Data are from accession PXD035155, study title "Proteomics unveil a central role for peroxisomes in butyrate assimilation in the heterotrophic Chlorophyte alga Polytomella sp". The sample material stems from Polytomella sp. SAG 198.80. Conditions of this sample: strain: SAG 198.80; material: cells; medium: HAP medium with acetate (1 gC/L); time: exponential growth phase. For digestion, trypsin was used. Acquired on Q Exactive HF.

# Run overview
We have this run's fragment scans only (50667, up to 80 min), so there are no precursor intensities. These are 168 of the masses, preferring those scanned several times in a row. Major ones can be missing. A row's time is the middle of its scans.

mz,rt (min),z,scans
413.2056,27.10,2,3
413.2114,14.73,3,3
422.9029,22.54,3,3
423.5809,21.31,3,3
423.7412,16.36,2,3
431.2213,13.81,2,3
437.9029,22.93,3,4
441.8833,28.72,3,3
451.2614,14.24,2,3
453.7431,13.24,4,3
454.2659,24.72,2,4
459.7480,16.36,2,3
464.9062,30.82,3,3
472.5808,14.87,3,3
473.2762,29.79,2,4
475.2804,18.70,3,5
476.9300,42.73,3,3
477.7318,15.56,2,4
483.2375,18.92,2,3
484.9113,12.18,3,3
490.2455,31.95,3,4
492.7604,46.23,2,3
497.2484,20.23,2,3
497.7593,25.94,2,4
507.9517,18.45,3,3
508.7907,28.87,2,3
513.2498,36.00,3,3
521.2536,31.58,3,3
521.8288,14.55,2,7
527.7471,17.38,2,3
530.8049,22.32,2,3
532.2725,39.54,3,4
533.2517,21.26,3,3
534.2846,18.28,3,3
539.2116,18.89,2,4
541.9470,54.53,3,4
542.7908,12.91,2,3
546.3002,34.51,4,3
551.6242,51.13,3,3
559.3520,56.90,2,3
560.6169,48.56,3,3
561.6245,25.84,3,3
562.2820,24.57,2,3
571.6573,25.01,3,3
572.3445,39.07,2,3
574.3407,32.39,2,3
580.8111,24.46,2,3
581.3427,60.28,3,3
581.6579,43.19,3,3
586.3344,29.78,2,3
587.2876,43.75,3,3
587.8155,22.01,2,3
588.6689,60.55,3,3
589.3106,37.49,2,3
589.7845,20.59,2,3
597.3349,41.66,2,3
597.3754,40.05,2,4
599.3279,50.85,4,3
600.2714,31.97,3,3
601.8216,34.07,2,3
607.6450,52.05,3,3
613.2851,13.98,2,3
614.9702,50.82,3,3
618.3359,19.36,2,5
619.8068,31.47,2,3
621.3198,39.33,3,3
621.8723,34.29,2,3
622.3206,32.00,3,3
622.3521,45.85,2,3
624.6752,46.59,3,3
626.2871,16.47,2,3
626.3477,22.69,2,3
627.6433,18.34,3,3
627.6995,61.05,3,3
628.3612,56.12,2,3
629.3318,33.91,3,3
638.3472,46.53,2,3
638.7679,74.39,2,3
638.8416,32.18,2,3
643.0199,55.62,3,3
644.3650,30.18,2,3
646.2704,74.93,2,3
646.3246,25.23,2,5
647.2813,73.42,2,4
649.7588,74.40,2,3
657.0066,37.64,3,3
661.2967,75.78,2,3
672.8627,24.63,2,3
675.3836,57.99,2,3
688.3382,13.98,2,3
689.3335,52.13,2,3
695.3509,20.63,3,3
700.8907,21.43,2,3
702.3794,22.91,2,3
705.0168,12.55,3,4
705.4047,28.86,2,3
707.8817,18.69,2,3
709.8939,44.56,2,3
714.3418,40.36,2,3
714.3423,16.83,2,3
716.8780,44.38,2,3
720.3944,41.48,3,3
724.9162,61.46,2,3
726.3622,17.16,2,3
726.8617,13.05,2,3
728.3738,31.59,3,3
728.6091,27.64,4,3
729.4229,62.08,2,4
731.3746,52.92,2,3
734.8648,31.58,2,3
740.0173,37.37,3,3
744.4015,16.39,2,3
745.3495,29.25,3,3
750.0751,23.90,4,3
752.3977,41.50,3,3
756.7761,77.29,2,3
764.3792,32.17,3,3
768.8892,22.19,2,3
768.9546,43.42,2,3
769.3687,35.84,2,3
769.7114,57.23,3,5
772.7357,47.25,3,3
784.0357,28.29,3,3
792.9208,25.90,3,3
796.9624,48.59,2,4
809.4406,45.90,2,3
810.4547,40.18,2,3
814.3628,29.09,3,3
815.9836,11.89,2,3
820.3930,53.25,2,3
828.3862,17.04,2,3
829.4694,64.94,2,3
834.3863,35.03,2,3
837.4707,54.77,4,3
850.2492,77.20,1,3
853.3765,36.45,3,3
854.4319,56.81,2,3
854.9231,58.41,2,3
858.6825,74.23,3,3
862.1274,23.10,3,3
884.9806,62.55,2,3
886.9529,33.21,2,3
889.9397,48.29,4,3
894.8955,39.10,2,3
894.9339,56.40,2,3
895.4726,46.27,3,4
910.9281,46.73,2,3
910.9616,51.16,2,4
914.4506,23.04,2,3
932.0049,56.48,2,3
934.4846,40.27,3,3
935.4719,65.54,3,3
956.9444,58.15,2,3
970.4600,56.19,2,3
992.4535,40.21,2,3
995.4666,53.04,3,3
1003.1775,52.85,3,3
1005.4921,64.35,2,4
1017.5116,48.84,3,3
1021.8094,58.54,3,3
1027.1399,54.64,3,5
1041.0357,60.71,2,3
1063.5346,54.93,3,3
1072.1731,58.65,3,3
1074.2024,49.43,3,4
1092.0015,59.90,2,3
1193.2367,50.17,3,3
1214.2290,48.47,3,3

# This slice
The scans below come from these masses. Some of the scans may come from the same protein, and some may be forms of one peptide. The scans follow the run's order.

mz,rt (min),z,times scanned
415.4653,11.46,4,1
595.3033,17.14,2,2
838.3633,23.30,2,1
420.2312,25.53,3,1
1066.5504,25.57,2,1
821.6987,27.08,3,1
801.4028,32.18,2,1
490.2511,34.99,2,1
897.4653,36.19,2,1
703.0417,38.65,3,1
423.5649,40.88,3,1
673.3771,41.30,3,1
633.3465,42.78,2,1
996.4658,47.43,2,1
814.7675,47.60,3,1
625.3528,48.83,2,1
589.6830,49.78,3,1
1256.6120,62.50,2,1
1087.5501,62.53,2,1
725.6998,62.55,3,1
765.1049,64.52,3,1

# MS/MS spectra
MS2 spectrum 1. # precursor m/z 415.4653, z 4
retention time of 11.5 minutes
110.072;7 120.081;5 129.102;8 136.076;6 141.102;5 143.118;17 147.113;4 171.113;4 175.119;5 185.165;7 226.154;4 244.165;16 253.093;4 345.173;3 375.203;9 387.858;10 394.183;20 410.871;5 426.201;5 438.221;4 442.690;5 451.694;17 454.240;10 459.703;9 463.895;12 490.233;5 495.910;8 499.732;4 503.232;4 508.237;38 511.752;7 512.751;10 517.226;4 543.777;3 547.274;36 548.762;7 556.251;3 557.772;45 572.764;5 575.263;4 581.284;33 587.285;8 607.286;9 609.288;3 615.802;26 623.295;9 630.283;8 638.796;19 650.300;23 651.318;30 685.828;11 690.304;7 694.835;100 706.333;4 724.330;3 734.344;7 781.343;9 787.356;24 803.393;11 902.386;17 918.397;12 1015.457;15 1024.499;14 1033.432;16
What it could be:
- GLVLDHGSRHPDMPK (almost certain)
Protein: T-complex protein 1 subunit zeta (PPAR00522_LOCUS15288, A0A7S0VF85, Polytomella parva)
Peaks accounted for:
110.07,imm H
129.10,y1-18
143.12,a2
147.11,y1
171.11,b2
226.15,y2-18
244.17,y2
375.20,y3
387.86,y10^3
426.20,y11^3
438.22,internal HGSR
463.90,y12^3
490.23,y4
512.75,y9^2
572.76,y10-17^2
581.28,y10^2
587.29,y5
630.28,y11-17^2
638.80,y11^2
706.33,y6-18
1024.50,y9

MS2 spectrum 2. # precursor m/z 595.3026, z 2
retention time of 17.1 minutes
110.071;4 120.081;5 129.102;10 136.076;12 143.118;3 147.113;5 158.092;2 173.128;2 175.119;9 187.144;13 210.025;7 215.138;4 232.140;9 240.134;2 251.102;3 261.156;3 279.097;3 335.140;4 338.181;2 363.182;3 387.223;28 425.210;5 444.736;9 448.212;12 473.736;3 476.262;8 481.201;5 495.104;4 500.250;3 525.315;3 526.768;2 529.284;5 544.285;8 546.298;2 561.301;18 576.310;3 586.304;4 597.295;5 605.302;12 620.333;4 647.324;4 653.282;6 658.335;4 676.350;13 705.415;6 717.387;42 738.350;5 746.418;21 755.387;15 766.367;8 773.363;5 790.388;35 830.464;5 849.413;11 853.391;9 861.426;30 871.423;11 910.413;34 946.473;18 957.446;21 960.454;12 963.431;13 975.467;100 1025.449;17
What it could be:
- TLNANAEIMGR (almost certain)
Protein: T-complex protein 1 subunit zeta (PPAR00522_LOCUS15288, A0A7S0VF85, Polytomella parva)
Peaks accounted for:
158.09,y1-17
175.12,y1
187.14,a2
215.14,b2
232.14,y2
363.18,y3
476.26,y4
586.30,precursor-18^2
605.30,y5
658.34,y6-18
676.35,y6
773.36,y7-17
790.39,y7
861.43,y8
957.45,y9-18
975.47,y9

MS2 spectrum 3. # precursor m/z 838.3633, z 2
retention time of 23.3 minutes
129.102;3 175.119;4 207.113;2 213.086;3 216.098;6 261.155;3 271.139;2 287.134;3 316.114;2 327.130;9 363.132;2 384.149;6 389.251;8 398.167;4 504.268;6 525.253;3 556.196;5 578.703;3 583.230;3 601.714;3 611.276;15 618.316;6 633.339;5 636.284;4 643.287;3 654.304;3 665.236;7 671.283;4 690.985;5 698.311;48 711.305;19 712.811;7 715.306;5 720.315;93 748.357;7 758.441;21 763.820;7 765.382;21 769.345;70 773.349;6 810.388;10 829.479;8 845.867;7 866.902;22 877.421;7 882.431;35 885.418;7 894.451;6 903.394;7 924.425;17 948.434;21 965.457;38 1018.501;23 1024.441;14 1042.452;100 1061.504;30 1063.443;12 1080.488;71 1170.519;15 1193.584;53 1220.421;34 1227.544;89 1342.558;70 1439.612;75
What it could be:
- FSPDGQC[Carbamidomethyl]LASSSFDR at M+2 (almost certain)
Protein: Uncharacterized protein (PPAR00522_LOCUS9260, A0A7S0UYK4, Polytomella parva)
Peaks accounted for:
175.12,y1
207.11,a2
213.09,internal PD
398.17,internal PDGQ
611.28,y5
671.28,internal PDGQC[Carbamidomethyl]L
698.31,y6
711.31,y13-18^2
720.32,y13^2
763.82,y14^2
769.35,y7
882.43,y8
1024.44,y9-18
1042.45,y9
1063.44,b10
1170.52,y10
1227.54,y11
1342.56,y12
1439.61,y13

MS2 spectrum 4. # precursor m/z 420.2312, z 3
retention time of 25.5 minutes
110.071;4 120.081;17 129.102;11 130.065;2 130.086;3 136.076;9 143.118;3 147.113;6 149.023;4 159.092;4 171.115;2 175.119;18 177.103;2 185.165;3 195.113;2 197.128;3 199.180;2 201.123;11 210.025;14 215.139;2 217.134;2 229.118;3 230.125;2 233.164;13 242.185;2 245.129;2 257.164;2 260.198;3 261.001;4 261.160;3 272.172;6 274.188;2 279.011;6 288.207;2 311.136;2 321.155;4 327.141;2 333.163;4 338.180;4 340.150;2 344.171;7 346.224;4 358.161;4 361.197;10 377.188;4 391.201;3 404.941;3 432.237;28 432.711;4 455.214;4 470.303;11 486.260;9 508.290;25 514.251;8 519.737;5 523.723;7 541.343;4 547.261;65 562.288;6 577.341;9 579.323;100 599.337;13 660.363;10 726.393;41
What it could be:
- LKVEEIDAWR (almost certain)
Protein: Transmembrane protein (PPAR00522_LOCUS18772, A0A7S0VER3, Polytomella parva)
Peaks accounted for:
159.09,imm W
175.12,y1
242.19,b2
340.15,internal VEE-18
344.17,y2-17
358.16,internal VEE
361.20,y2
432.24,y3
470.30,b4
547.26,y4
599.34,b5

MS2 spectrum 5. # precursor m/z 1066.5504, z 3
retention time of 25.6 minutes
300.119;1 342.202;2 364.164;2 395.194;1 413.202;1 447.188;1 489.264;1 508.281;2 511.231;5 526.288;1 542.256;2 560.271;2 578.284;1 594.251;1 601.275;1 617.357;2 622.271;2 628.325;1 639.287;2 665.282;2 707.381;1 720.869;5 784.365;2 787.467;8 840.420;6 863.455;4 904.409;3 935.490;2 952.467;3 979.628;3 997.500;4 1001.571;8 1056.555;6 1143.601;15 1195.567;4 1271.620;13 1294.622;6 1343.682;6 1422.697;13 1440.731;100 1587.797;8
What it could be: unknown

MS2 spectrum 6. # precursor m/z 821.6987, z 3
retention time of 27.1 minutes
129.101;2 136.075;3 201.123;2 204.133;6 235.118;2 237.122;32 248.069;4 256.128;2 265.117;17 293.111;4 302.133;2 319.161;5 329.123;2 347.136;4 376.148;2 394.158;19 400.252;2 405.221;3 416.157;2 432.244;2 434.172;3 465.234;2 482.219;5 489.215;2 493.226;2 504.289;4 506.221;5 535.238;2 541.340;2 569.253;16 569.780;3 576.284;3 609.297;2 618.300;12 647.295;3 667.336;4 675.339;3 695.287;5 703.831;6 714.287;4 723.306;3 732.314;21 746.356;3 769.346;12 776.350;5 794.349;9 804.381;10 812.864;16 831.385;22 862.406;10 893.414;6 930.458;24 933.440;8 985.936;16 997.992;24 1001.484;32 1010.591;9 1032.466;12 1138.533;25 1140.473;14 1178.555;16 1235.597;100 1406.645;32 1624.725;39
What it could be:
- TYEVSC[Carbamidomethyl]VSMGNPHAVVYSYDGK (almost certain)
Protein: diaminopimelate epimerase (PPAR00522_LOCUS17895, A0A7S0VFM3, Polytomella parva)
Peaks accounted for:
129.10,y1-18
136.08,imm Y
204.13,y2
235.12,internal PH
237.12,a2
248.07,internal SC[Carbamidomethyl]
265.12,b2
293.11,internal YE
302.13,y3-17
319.16,y3
329.12,internal VSC[Carbamidomethyl]-18
347.14,internal VSC[Carbamidomethyl]
376.15,b3-18
394.16,b3
405.22,internal PHAV
465.23,a4
482.22,y4
493.23,b4
504.29,internal PHAVV
569.25,y5
569.78,y10^2
609.30,y11-18^2
618.30,y11^2
703.83,y13^2
732.31,y6
769.35,y14^2
812.86,y15^2
831.39,y7
862.41,y16^2
930.46,y8
985.94,y18^2
1001.48,y9
1138.53,y10
1235.60,y11
1406.65,y13
1624.73,y15

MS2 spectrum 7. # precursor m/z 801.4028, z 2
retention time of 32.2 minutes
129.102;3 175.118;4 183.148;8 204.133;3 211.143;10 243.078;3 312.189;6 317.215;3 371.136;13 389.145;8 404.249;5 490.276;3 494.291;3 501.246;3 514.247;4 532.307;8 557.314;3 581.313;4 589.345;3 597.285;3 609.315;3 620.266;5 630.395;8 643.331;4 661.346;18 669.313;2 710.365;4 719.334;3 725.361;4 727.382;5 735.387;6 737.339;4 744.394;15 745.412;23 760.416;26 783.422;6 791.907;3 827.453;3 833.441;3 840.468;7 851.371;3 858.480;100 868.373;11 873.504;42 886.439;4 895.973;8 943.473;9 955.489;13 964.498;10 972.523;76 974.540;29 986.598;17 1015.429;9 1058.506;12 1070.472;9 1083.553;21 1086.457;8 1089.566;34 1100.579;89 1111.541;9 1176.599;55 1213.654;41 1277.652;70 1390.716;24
What it could be:
- EMQIQNPTAVMIAR (almost certain)
Protein: T-complex protein 1 subunit zeta (PPAR00522_LOCUS15288, A0A7S0VF85, Polytomella parva)
Peaks accounted for:
175.12,y1
243.08,b2-18
371.14,b3-18
389.15,b3
490.28,y4
501.25,internal MQIQ
589.35,y5
744.39,y7-17
840.47,y8-18
858.48,y8
955.49,y9-17
972.52,y9
1083.55,y10-17
1100.58,y10
1213.65,y11
Likely also present: IPLTSNTIVEQSLGK/2 at m/z 800.45, with y2 204.13, b2 211.14, y3 317.22, y4 404.25, y5 532.31, y6 661.35, y7 760.42, y9 974.54

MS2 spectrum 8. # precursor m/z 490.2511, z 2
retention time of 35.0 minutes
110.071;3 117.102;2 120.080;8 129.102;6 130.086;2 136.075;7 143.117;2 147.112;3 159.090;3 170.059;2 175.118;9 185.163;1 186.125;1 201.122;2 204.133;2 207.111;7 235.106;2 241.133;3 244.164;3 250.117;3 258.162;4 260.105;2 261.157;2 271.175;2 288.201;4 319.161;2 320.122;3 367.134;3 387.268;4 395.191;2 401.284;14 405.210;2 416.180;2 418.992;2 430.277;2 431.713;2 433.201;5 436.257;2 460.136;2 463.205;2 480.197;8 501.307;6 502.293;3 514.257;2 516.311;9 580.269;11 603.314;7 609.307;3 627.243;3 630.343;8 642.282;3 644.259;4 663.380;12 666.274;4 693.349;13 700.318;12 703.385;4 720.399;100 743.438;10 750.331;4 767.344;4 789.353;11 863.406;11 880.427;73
What it could be:
- VC[Carbamidomethyl]GFDLLR (almost certain)
Protein: Inositol hexakisphosphate and diphosphoinositol-pentakisphosphate kinase (PPAR00522_LOCUS11338, A0A7S0YE26, Polytomella parva)
Peaks accounted for:
120.08,imm F
175.12,y1
260.11,b2
271.18,y2-17
288.20,y2
320.12,internal GFD
401.28,y3
431.71,y7-18^2
516.31,y4
663.38,y5
720.40,y6
863.41,y7-17
880.43,y7

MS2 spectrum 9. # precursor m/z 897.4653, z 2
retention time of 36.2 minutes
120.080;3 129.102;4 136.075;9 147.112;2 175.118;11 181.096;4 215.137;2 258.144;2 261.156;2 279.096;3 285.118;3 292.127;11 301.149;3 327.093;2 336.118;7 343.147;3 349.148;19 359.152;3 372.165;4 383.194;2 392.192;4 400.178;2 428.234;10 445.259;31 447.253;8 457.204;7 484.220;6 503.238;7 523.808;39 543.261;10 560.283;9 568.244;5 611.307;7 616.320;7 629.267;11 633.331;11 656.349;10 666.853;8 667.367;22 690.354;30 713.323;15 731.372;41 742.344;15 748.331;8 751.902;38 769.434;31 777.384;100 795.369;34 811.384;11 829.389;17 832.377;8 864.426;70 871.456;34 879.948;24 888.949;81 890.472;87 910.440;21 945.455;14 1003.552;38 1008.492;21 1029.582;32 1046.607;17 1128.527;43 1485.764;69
What it could be:
- YQGLGNDFILIDNRR (almost certain)
Protein: diaminopimelate epimerase (PPAR00522_LOCUS17895, A0A7S0VFM3, Polytomella parva)
Peaks accounted for:
120.08,imm F
136.08,imm Y
175.12,y1
292.13,b2
349.15,b3
400.18,internal LGND
428.23,y3-17
445.26,y3
523.81,y8^2
543.26,y4-17
560.28,y4
656.35,y5-17
666.85,y11^2
748.33,b7
751.90,y13^2
769.43,y6-17
888.95,precursor-17^2
1029.58,y8-17
1046.61,y8
1485.76,y13-17

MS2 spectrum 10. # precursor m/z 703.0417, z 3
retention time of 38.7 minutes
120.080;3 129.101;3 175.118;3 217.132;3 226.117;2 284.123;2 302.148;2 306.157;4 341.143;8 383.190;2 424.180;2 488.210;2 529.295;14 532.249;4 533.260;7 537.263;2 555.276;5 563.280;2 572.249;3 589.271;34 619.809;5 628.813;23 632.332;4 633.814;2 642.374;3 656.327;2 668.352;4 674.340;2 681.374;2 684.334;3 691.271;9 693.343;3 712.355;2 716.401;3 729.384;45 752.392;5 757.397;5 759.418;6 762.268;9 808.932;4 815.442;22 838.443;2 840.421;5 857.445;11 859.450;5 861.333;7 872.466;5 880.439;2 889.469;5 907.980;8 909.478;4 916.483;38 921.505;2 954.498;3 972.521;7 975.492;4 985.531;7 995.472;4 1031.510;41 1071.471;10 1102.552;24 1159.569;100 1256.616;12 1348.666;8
What it could be:
- KAALDFLESFKQPVSGVDR (almost certain)
Protein: T-complex protein 1 subunit zeta (PPAR00522_LOCUS15288, A0A7S0VF85, Polytomella parva)
Peaks accounted for:
120.08,imm F
175.12,y1
533.26,y5
632.33,y6
712.36,y7-17
729.38,y7
840.42,y8-17
857.45,y8
909.48,b17^2
954.50,y17^2
975.49,b9
985.53,y9
1348.67,y12
Likely also present: FPGADTLLGPEMR/2 at m/z 702.35, with b3 302.15, y2 306.16, b5 488.21, y4 532.25, y5 589.27, y7 815.44, y8 916.48, y9 1031.51, y10 1102.55, y11 1159.57, y12 1256.62

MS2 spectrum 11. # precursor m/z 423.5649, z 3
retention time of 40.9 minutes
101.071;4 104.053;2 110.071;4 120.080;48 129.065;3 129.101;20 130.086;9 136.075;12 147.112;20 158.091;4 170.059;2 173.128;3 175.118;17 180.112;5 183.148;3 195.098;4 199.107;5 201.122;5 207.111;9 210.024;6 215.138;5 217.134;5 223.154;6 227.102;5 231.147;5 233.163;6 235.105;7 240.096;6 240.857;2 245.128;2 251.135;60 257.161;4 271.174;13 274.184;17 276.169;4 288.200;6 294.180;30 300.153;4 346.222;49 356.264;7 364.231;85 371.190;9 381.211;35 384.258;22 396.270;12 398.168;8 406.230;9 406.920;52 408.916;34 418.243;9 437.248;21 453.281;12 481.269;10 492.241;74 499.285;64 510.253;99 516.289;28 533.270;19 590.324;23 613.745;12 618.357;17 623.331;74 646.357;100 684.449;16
What it could be:
- KAALDFLESFK (almost certain)
Protein: T-complex protein 1 subunit zeta (PPAR00522_LOCUS15288, A0A7S0VF85, Polytomella parva)
Peaks accounted for:
120.08,imm F
129.10,y1-18
130.09,y1-17
147.11,y1
207.11,internal SF-28
235.11,internal SF
271.17,b3
276.17,y2-18
294.18,y2
300.15,internal ALD
356.26,a4
371.19,internal AALD
381.21,y3
384.26,b4
481.27,b5-18
492.24,y4-18
499.29,b5
510.25,y4
618.36,a6
623.33,y5
646.36,b6

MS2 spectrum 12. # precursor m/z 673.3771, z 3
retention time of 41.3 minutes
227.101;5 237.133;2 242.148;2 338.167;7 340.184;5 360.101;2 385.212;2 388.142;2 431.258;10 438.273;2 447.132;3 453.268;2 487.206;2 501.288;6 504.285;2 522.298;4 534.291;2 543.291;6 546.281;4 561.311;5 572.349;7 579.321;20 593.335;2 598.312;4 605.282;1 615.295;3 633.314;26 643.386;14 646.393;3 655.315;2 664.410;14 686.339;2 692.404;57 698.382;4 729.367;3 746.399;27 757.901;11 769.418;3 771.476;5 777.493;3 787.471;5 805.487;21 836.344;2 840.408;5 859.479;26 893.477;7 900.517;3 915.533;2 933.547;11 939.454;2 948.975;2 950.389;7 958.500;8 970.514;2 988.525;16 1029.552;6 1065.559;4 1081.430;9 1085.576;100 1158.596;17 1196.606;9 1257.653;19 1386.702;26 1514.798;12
What it could be:
- VHTLAGLIQPELLSDGQVK (almost certain)
Protein: diaminopimelate epimerase (PPAR00522_LOCUS17895, A0A7S0VFM3, Polytomella parva)
Peaks accounted for:
227.10,internal PE
237.13,b2
242.15,internal IQ
340.18,internal PEL
388.14,internal SDGQ
431.26,y4
453.27,internal PELL
504.29,b5-18
522.30,b5
534.29,y10-18^2
543.29,y10^2
546.28,y5
561.31,b6-18
579.32,b6
598.31,y11-18^2
633.31,y6
664.41,a7
692.40,b7
729.37,y7-17
746.40,y7
777.49,a8
787.47,b8-18
805.49,b8
859.48,y8
915.53,b9-18
933.55,b9
970.51,y9-18
988.53,y9
1085.58,y10
1196.61,y11-17
Likely also present: M[Oxidation]ALGLPVAAVMNC[Carbamidomethyl]ADNTGAK/3 at m/z 673.99, with y6 605.28, b7 698.38, b8 769.42, y9 950.39, y10 1081.43

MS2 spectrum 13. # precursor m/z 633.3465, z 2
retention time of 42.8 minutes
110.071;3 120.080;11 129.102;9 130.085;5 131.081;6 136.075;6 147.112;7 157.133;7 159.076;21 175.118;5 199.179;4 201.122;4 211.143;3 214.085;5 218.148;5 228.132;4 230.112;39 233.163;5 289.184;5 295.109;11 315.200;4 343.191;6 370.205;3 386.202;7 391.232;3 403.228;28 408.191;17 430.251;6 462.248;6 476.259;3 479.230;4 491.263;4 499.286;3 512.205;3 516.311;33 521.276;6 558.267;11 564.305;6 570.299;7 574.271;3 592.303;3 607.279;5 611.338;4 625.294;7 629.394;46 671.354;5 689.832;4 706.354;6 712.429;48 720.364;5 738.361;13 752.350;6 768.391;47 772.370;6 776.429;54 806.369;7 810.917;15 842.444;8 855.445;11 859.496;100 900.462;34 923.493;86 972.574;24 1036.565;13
What it could be:
- SAALFM[Oxidation]IINAAK (almost certain)
Protein: T-complex protein 1 subunit zeta (PPAR00522_LOCUS15288, A0A7S0VF85, Polytomella parva)
Peaks accounted for:
120.08,imm F
129.10,y1-18
130.09,y1-17
131.08,a2
147.11,y1
159.08,b2
201.12,y2-17
218.15,y2
228.13,internal IN
230.11,b3
289.18,y3
295.11,internal FM[Oxidation]
315.20,y6^2
343.19,b4
370.21,internal INAA
386.20,y4-17
403.23,y4
408.19,internal LFM[Oxidation]
430.25,y8-64^2
462.25,y8^2
479.23,internal ALFM[Oxidation]
499.29,y5-17
516.31,y5
521.28,internal LFM[Oxidation]I
629.39,y6
712.43,y7-64
776.43,y7
859.50,y8-64
923.49,y8
972.57,y9-64

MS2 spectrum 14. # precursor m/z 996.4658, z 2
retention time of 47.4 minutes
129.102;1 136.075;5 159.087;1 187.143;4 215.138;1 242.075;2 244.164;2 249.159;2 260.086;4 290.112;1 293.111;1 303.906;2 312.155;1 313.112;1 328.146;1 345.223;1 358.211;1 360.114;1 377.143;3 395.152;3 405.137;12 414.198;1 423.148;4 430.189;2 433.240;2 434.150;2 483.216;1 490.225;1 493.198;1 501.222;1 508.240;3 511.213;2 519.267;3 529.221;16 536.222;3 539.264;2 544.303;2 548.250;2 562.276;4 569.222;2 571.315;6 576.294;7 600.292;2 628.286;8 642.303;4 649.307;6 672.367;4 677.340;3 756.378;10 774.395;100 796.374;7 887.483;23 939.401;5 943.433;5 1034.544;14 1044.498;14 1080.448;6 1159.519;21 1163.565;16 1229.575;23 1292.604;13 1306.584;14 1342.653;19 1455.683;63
What it could be:
- DGSYIYEEFLPTGGTDVK at M+1 (almost certain)
Protein: Inositol hexakisphosphate and diphosphoinositol-pentakisphosphate kinase (PPAR00522_LOCUS11338, A0A7S0YE26, Polytomella parva)
Peaks accounted for:
129.10,y1-18
136.08,imm Y
242.08,b3-18
260.09,b3
293.11,internal YE
358.21,internal FLP
395.15,a4
405.14,b4-18
414.20,internal PTGGT
423.15,b4
519.27,y5
529.22,internal PTGGTD
569.22,internal YEEF
576.29,y6
677.34,y7
756.38,y8-18
774.40,y8
887.48,y9
1034.54,y10
1455.68,y13

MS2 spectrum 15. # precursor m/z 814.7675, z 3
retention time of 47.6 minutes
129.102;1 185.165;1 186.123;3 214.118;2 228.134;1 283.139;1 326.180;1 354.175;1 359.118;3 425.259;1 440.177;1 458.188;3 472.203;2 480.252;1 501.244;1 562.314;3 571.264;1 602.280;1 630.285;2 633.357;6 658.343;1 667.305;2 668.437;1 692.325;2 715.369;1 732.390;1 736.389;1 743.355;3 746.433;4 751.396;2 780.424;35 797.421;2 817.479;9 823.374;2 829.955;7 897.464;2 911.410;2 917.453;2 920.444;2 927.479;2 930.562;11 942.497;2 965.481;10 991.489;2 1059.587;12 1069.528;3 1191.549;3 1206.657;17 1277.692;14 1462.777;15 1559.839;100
What it could be:
- NVLDDGAVVPGGAAFEIALAHHLR (almost certain)
Protein: T-complex protein 1 subunit zeta (PPAR00522_LOCUS15288, A0A7S0VF85, Polytomella parva)
Peaks accounted for:
186.12,a2
214.12,b2
228.13,internal GAV
283.14,internal PGGA
354.18,internal PGGAA
359.12,internal DDGA
425.26,y3
501.24,internal PGGAAF
562.31,y4
633.36,y5
667.31,b7-18
746.43,y6
780.42,y15^2
817.48,y7
829.96,y16^2
930.56,y8
1059.59,y9
1069.53,b22-17^2
1206.66,y10
1277.69,y11
1462.78,y14
1559.84,y15

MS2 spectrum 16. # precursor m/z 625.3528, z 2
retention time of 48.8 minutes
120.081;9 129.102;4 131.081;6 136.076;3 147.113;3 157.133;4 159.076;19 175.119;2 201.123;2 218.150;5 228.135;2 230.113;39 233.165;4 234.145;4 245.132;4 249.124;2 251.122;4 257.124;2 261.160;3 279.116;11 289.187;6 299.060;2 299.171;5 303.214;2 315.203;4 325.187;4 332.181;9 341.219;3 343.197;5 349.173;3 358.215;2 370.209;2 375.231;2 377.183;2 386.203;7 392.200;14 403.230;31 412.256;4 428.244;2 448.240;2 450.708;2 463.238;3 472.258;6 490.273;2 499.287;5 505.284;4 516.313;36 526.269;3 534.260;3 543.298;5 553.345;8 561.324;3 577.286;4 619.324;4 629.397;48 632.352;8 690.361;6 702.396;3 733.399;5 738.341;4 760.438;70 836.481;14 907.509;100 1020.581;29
Relative to scan 13, this peptide measures about 15.99 Da lighter. Shared peaks include scan 13's b4, y1, y2, y3, y4, y5, y6 and y6^2. Shifted by that mass: that scan's y7 to 760.44, y8 to 907.51.
What it could be:
- SAALFMIINAAK (almost certain)
Protein: T-complex protein 1 subunit zeta (PPAR00522_LOCUS15288, A0A7S0VF85, Polytomella parva)
Peaks accounted for:
120.08,imm F
129.10,y1-18
131.08,a2
147.11,y1
159.08,b2
201.12,y2-17
218.15,y2
228.14,internal IN
230.11,b3
233.17,internal LF-28
245.13,internal MI
251.12,internal FM-28
257.12,internal NAA
261.16,internal LF
279.12,internal FM
289.19,y3
299.17,internal INA
315.20,y6^2
325.19,b4-18
341.22,internal IIN
343.20,b4
358.22,internal MII
370.21,internal INAA
386.20,y4-17
392.20,internal LFM
403.23,y4
412.26,internal IINA
463.24,internal ALFM
472.26,b5-18
499.29,y5-17
505.28,internal LFMI
516.31,y5
629.40,y6
760.44,y7
907.51,y8
1020.58,y9

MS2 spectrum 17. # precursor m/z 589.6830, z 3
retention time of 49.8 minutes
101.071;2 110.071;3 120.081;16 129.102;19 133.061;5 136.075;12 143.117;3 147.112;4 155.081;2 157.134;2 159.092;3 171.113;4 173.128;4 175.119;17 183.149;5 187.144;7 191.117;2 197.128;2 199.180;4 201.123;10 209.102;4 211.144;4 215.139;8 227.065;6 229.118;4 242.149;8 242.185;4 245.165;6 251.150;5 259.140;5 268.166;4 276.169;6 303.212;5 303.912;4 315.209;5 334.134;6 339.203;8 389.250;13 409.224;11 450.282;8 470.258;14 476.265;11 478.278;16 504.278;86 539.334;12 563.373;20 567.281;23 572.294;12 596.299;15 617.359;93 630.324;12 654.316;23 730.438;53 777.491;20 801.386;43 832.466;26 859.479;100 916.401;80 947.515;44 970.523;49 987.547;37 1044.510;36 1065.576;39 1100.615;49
What it could be:
- LKSPLQLQELLDITR (almost certain)
Protein: Inositol hexakisphosphate and diphosphoinositol-pentakisphosphate kinase (PPAR00522_LOCUS11338, A0A7S0YE26, Polytomella parva)
Peaks accounted for:
101.07,imm Q
175.12,y1
183.15,internal PL-28
187.14,internal IT-28
197.13,internal IT-18
201.12,internal LD-28
211.14,internal PL
215.14,internal IT
229.12,internal LD
242.15,internal LQ
242.19,b2
259.14,y2-17
276.17,y2
339.20,internal PLQ
389.25,y3
504.28,y4
617.36,y5
730.44,y6
859.48,y7
970.52,y8-17
987.55,y8
1100.62,y9

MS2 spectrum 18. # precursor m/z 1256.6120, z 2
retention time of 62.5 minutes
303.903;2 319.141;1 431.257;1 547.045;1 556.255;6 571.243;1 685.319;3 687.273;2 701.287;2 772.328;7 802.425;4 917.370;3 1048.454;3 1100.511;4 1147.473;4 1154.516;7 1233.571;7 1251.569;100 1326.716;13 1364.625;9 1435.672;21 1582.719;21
What it could be:
- NFGIGGDGVIFALPPIGDTDYSMR (highly likely)
Protein: diaminopimelate epimerase (PPAR00522_LOCUS17895, A0A7S0VFM3, Polytomella parva)
Peaks accounted for:
319.14,b3
556.26,y4
701.29,b8-17
772.33,y6
1154.52,y10
1251.57,y11

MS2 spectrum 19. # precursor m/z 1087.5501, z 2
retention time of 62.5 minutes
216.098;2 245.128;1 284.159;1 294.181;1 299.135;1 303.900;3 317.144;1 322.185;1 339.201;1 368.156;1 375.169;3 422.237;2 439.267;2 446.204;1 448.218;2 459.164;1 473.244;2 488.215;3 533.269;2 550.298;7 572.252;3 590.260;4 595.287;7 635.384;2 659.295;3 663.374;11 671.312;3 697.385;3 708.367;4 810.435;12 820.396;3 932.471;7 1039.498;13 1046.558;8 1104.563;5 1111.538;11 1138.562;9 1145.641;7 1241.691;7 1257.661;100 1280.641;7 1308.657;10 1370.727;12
What it could be:
- SQTC[Carbamidomethyl]LVDLPGGPLQIFWDK (almost certain)
Protein: diaminopimelate epimerase (PPAR00522_LOCUS17895, A0A7S0VFM3, Polytomella parva)
Peaks accounted for:
216.10,b2
299.14,b3-18
317.14,b3
339.20,internal PLQ
375.17,internal TC[Carbamidomethyl]L
422.24,internal PGGPL
448.22,y3
459.16,b4-18
488.22,internal C[Carbamidomethyl]LVD
550.30,internal PGGPLQ
572.25,b5-18
590.26,b5
595.29,y4
671.31,b6-18
708.37,y5
1046.56,y8
1257.66,y11
1370.73,y12

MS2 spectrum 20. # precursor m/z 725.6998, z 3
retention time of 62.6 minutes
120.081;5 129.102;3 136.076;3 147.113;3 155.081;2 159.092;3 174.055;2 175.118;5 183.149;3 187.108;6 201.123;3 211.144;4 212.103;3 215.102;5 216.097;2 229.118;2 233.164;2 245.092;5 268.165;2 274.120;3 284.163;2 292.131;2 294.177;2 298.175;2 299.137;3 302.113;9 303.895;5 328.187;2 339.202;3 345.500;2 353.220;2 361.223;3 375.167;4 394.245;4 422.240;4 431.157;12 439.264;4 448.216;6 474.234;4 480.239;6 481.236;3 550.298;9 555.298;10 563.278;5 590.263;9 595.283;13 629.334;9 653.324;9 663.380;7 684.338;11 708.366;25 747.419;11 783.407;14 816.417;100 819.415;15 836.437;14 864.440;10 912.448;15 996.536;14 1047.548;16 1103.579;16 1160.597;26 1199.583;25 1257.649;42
What it could be:
- SQTC[Carbamidomethyl]LVDLPGGPLQIFWDK at M+1 (almost certain)
Protein: diaminopimelate epimerase (PPAR00522_LOCUS17895, A0A7S0VFM3, Polytomella parva)
Peaks accounted for:
120.08,imm F
129.10,y1-18
147.11,y1
159.09,imm W
212.10,internal PGG
216.10,b2
268.17,internal LPG
299.14,b3-18
328.19,internal LVD
339.20,internal PLQ
375.17,internal TC[Carbamidomethyl]L
422.24,internal PGGPL
448.22,y3
474.23,internal TC[Carbamidomethyl]LV
550.30,internal PGGPLQ
590.26,b5
595.28,y4
629.33,y11^2
708.37,y5
836.44,y6
1103.58,y9
1160.60,y10
1257.65,y11

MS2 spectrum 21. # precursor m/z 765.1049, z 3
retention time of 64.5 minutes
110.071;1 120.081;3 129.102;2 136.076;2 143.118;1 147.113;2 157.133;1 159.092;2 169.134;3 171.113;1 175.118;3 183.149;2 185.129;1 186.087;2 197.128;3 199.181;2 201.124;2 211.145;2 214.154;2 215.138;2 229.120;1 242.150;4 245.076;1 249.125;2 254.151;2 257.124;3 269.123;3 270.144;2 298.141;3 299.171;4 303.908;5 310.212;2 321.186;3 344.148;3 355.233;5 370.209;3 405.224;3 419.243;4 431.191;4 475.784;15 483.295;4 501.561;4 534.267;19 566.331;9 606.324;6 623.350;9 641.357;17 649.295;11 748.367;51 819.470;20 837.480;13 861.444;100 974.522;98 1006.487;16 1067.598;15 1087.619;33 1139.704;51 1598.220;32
What it could be:
- QILQSAPVLAGQLLLVDEVMR (almost certain)
Protein: T-complex protein 1 subunit zeta (PPAR00522_LOCUS15288, A0A7S0VF85, Polytomella parva)
Peaks accounted for:
157.13,internal LA-28
169.13,internal PV-28
175.12,y1
185.13,internal LA
186.09,internal GQ
197.13,internal PV
214.15,a2
242.15,b2
245.08,internal DE
257.12,internal AGQ
299.17,internal GQL
310.21,internal PVL
355.23,b3
370.21,internal LAGQ
405.22,y3
483.30,b4
534.27,y4
566.33,internal PVLAGQ
623.35,b6-18
641.36,b6
649.30,y5
748.37,y6
819.47,b8-18
837.48,b8
861.44,y7
974.52,y8
1087.62,y9

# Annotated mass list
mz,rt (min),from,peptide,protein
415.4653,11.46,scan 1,GLVLDHGSRHPDMPK,T-complex protein 1 subunit zeta (A0A7S0VF85)
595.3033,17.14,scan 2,TLNANAEIMGR,T-complex protein 1 subunit zeta (A0A7S0VF85)
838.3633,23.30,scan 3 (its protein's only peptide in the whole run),FSPDGQC[Carbamidomethyl]LASSSFDR at M+2,Uncharacterized protein (A0A7S0UYK4) (rests on one peptide)
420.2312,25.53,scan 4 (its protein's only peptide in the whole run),LKVEEIDAWR,Transmembrane protein (A0A7S0VER3) (rests on one peptide)
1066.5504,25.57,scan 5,unknown,-
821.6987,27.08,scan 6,TYEVSC[Carbamidomethyl]VSMGNPHAVVYSYDGK,diaminopimelate epimerase (A0A7S0VFM3)
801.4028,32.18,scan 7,EMQIQNPTAVMIAR,T-complex protein 1 subunit zeta (A0A7S0VF85)
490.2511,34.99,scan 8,VC[Carbamidomethyl]GFDLLR,Inositol hexakisphosphate and diphosphoinositol-pentakisphosphate kinase (A0A7S0YE26)
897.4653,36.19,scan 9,YQGLGNDFILIDNRR,diaminopimelate epimerase (A0A7S0VFM3)
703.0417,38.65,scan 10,KAALDFLESFKQPVSGVDR,T-complex protein 1 subunit zeta (A0A7S0VF85)
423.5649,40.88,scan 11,KAALDFLESFK,T-complex protein 1 subunit zeta (A0A7S0VF85)
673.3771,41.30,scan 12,VHTLAGLIQPELLSDGQVK,diaminopimelate epimerase (A0A7S0VFM3)
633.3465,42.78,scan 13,SAALFM[Oxidation]IINAAK,T-complex protein 1 subunit zeta (A0A7S0VF85)
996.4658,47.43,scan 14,DGSYIYEEFLPTGGTDVK at M+1,Inositol hexakisphosphate and diphosphoinositol-pentakisphosphate kinase (A0A7S0YE26)
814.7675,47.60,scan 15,NVLDDGAVVPGGAAFEIALAHHLR,T-complex protein 1 subunit zeta (A0A7S0VF85)
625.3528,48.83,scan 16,SAALFMIINAAK,T-complex protein 1 subunit zeta (A0A7S0VF85)
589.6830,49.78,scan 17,LKSPLQLQELLDITR,Inositol hexakisphosphate and diphosphoinositol-pentakisphosphate kinase (A0A7S0YE26)
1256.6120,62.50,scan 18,NFGIGGDGVIFALPPIGDTDYSMR,diaminopimelate epimerase (A0A7S0VFM3)
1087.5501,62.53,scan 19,SQTC[Carbamidomethyl]LVDLPGGPLQIFWDK,diaminopimelate epimerase (A0A7S0VFM3)
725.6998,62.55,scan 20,SQTC[Carbamidomethyl]LVDLPGGPLQIFWDK at M+1,diaminopimelate epimerase (A0A7S0VFM3)
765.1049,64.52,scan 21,QILQSAPVLAGQLLLVDEVMR,T-complex protein 1 subunit zeta (A0A7S0VF85)

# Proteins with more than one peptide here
- Scans 1, 2, 7, 10, 11, 13, 15, 16 and 21: 8 peptides of T-complex protein 1 subunit zeta (PPAR00522_LOCUS15288, A0A7S0VF85, Polytomella parva). These scans cover residues 6-28, 66-79, 128-146, 210-224, 402-425 and 505-525 of its 533 residues.
- Scans 6, 9, 12, 18, 19 and 20: 5 peptides of diaminopimelate epimerase (PPAR00522_LOCUS17895, A0A7S0VFM3, Polytomella parva). These scans cover residues 33-47, 65-88, 124-142, 178-199 and 275-293 of its 314 residues.
- Scans 8, 14 and 17: 3 peptides of Inositol hexakisphosphate and diphosphoinositol-pentakisphosphate kinase (PPAR00522_LOCUS11338, A0A7S0YE26, Polytomella parva). These scans cover residues 212-229, 286-293 and 424-438 of its 602 residues.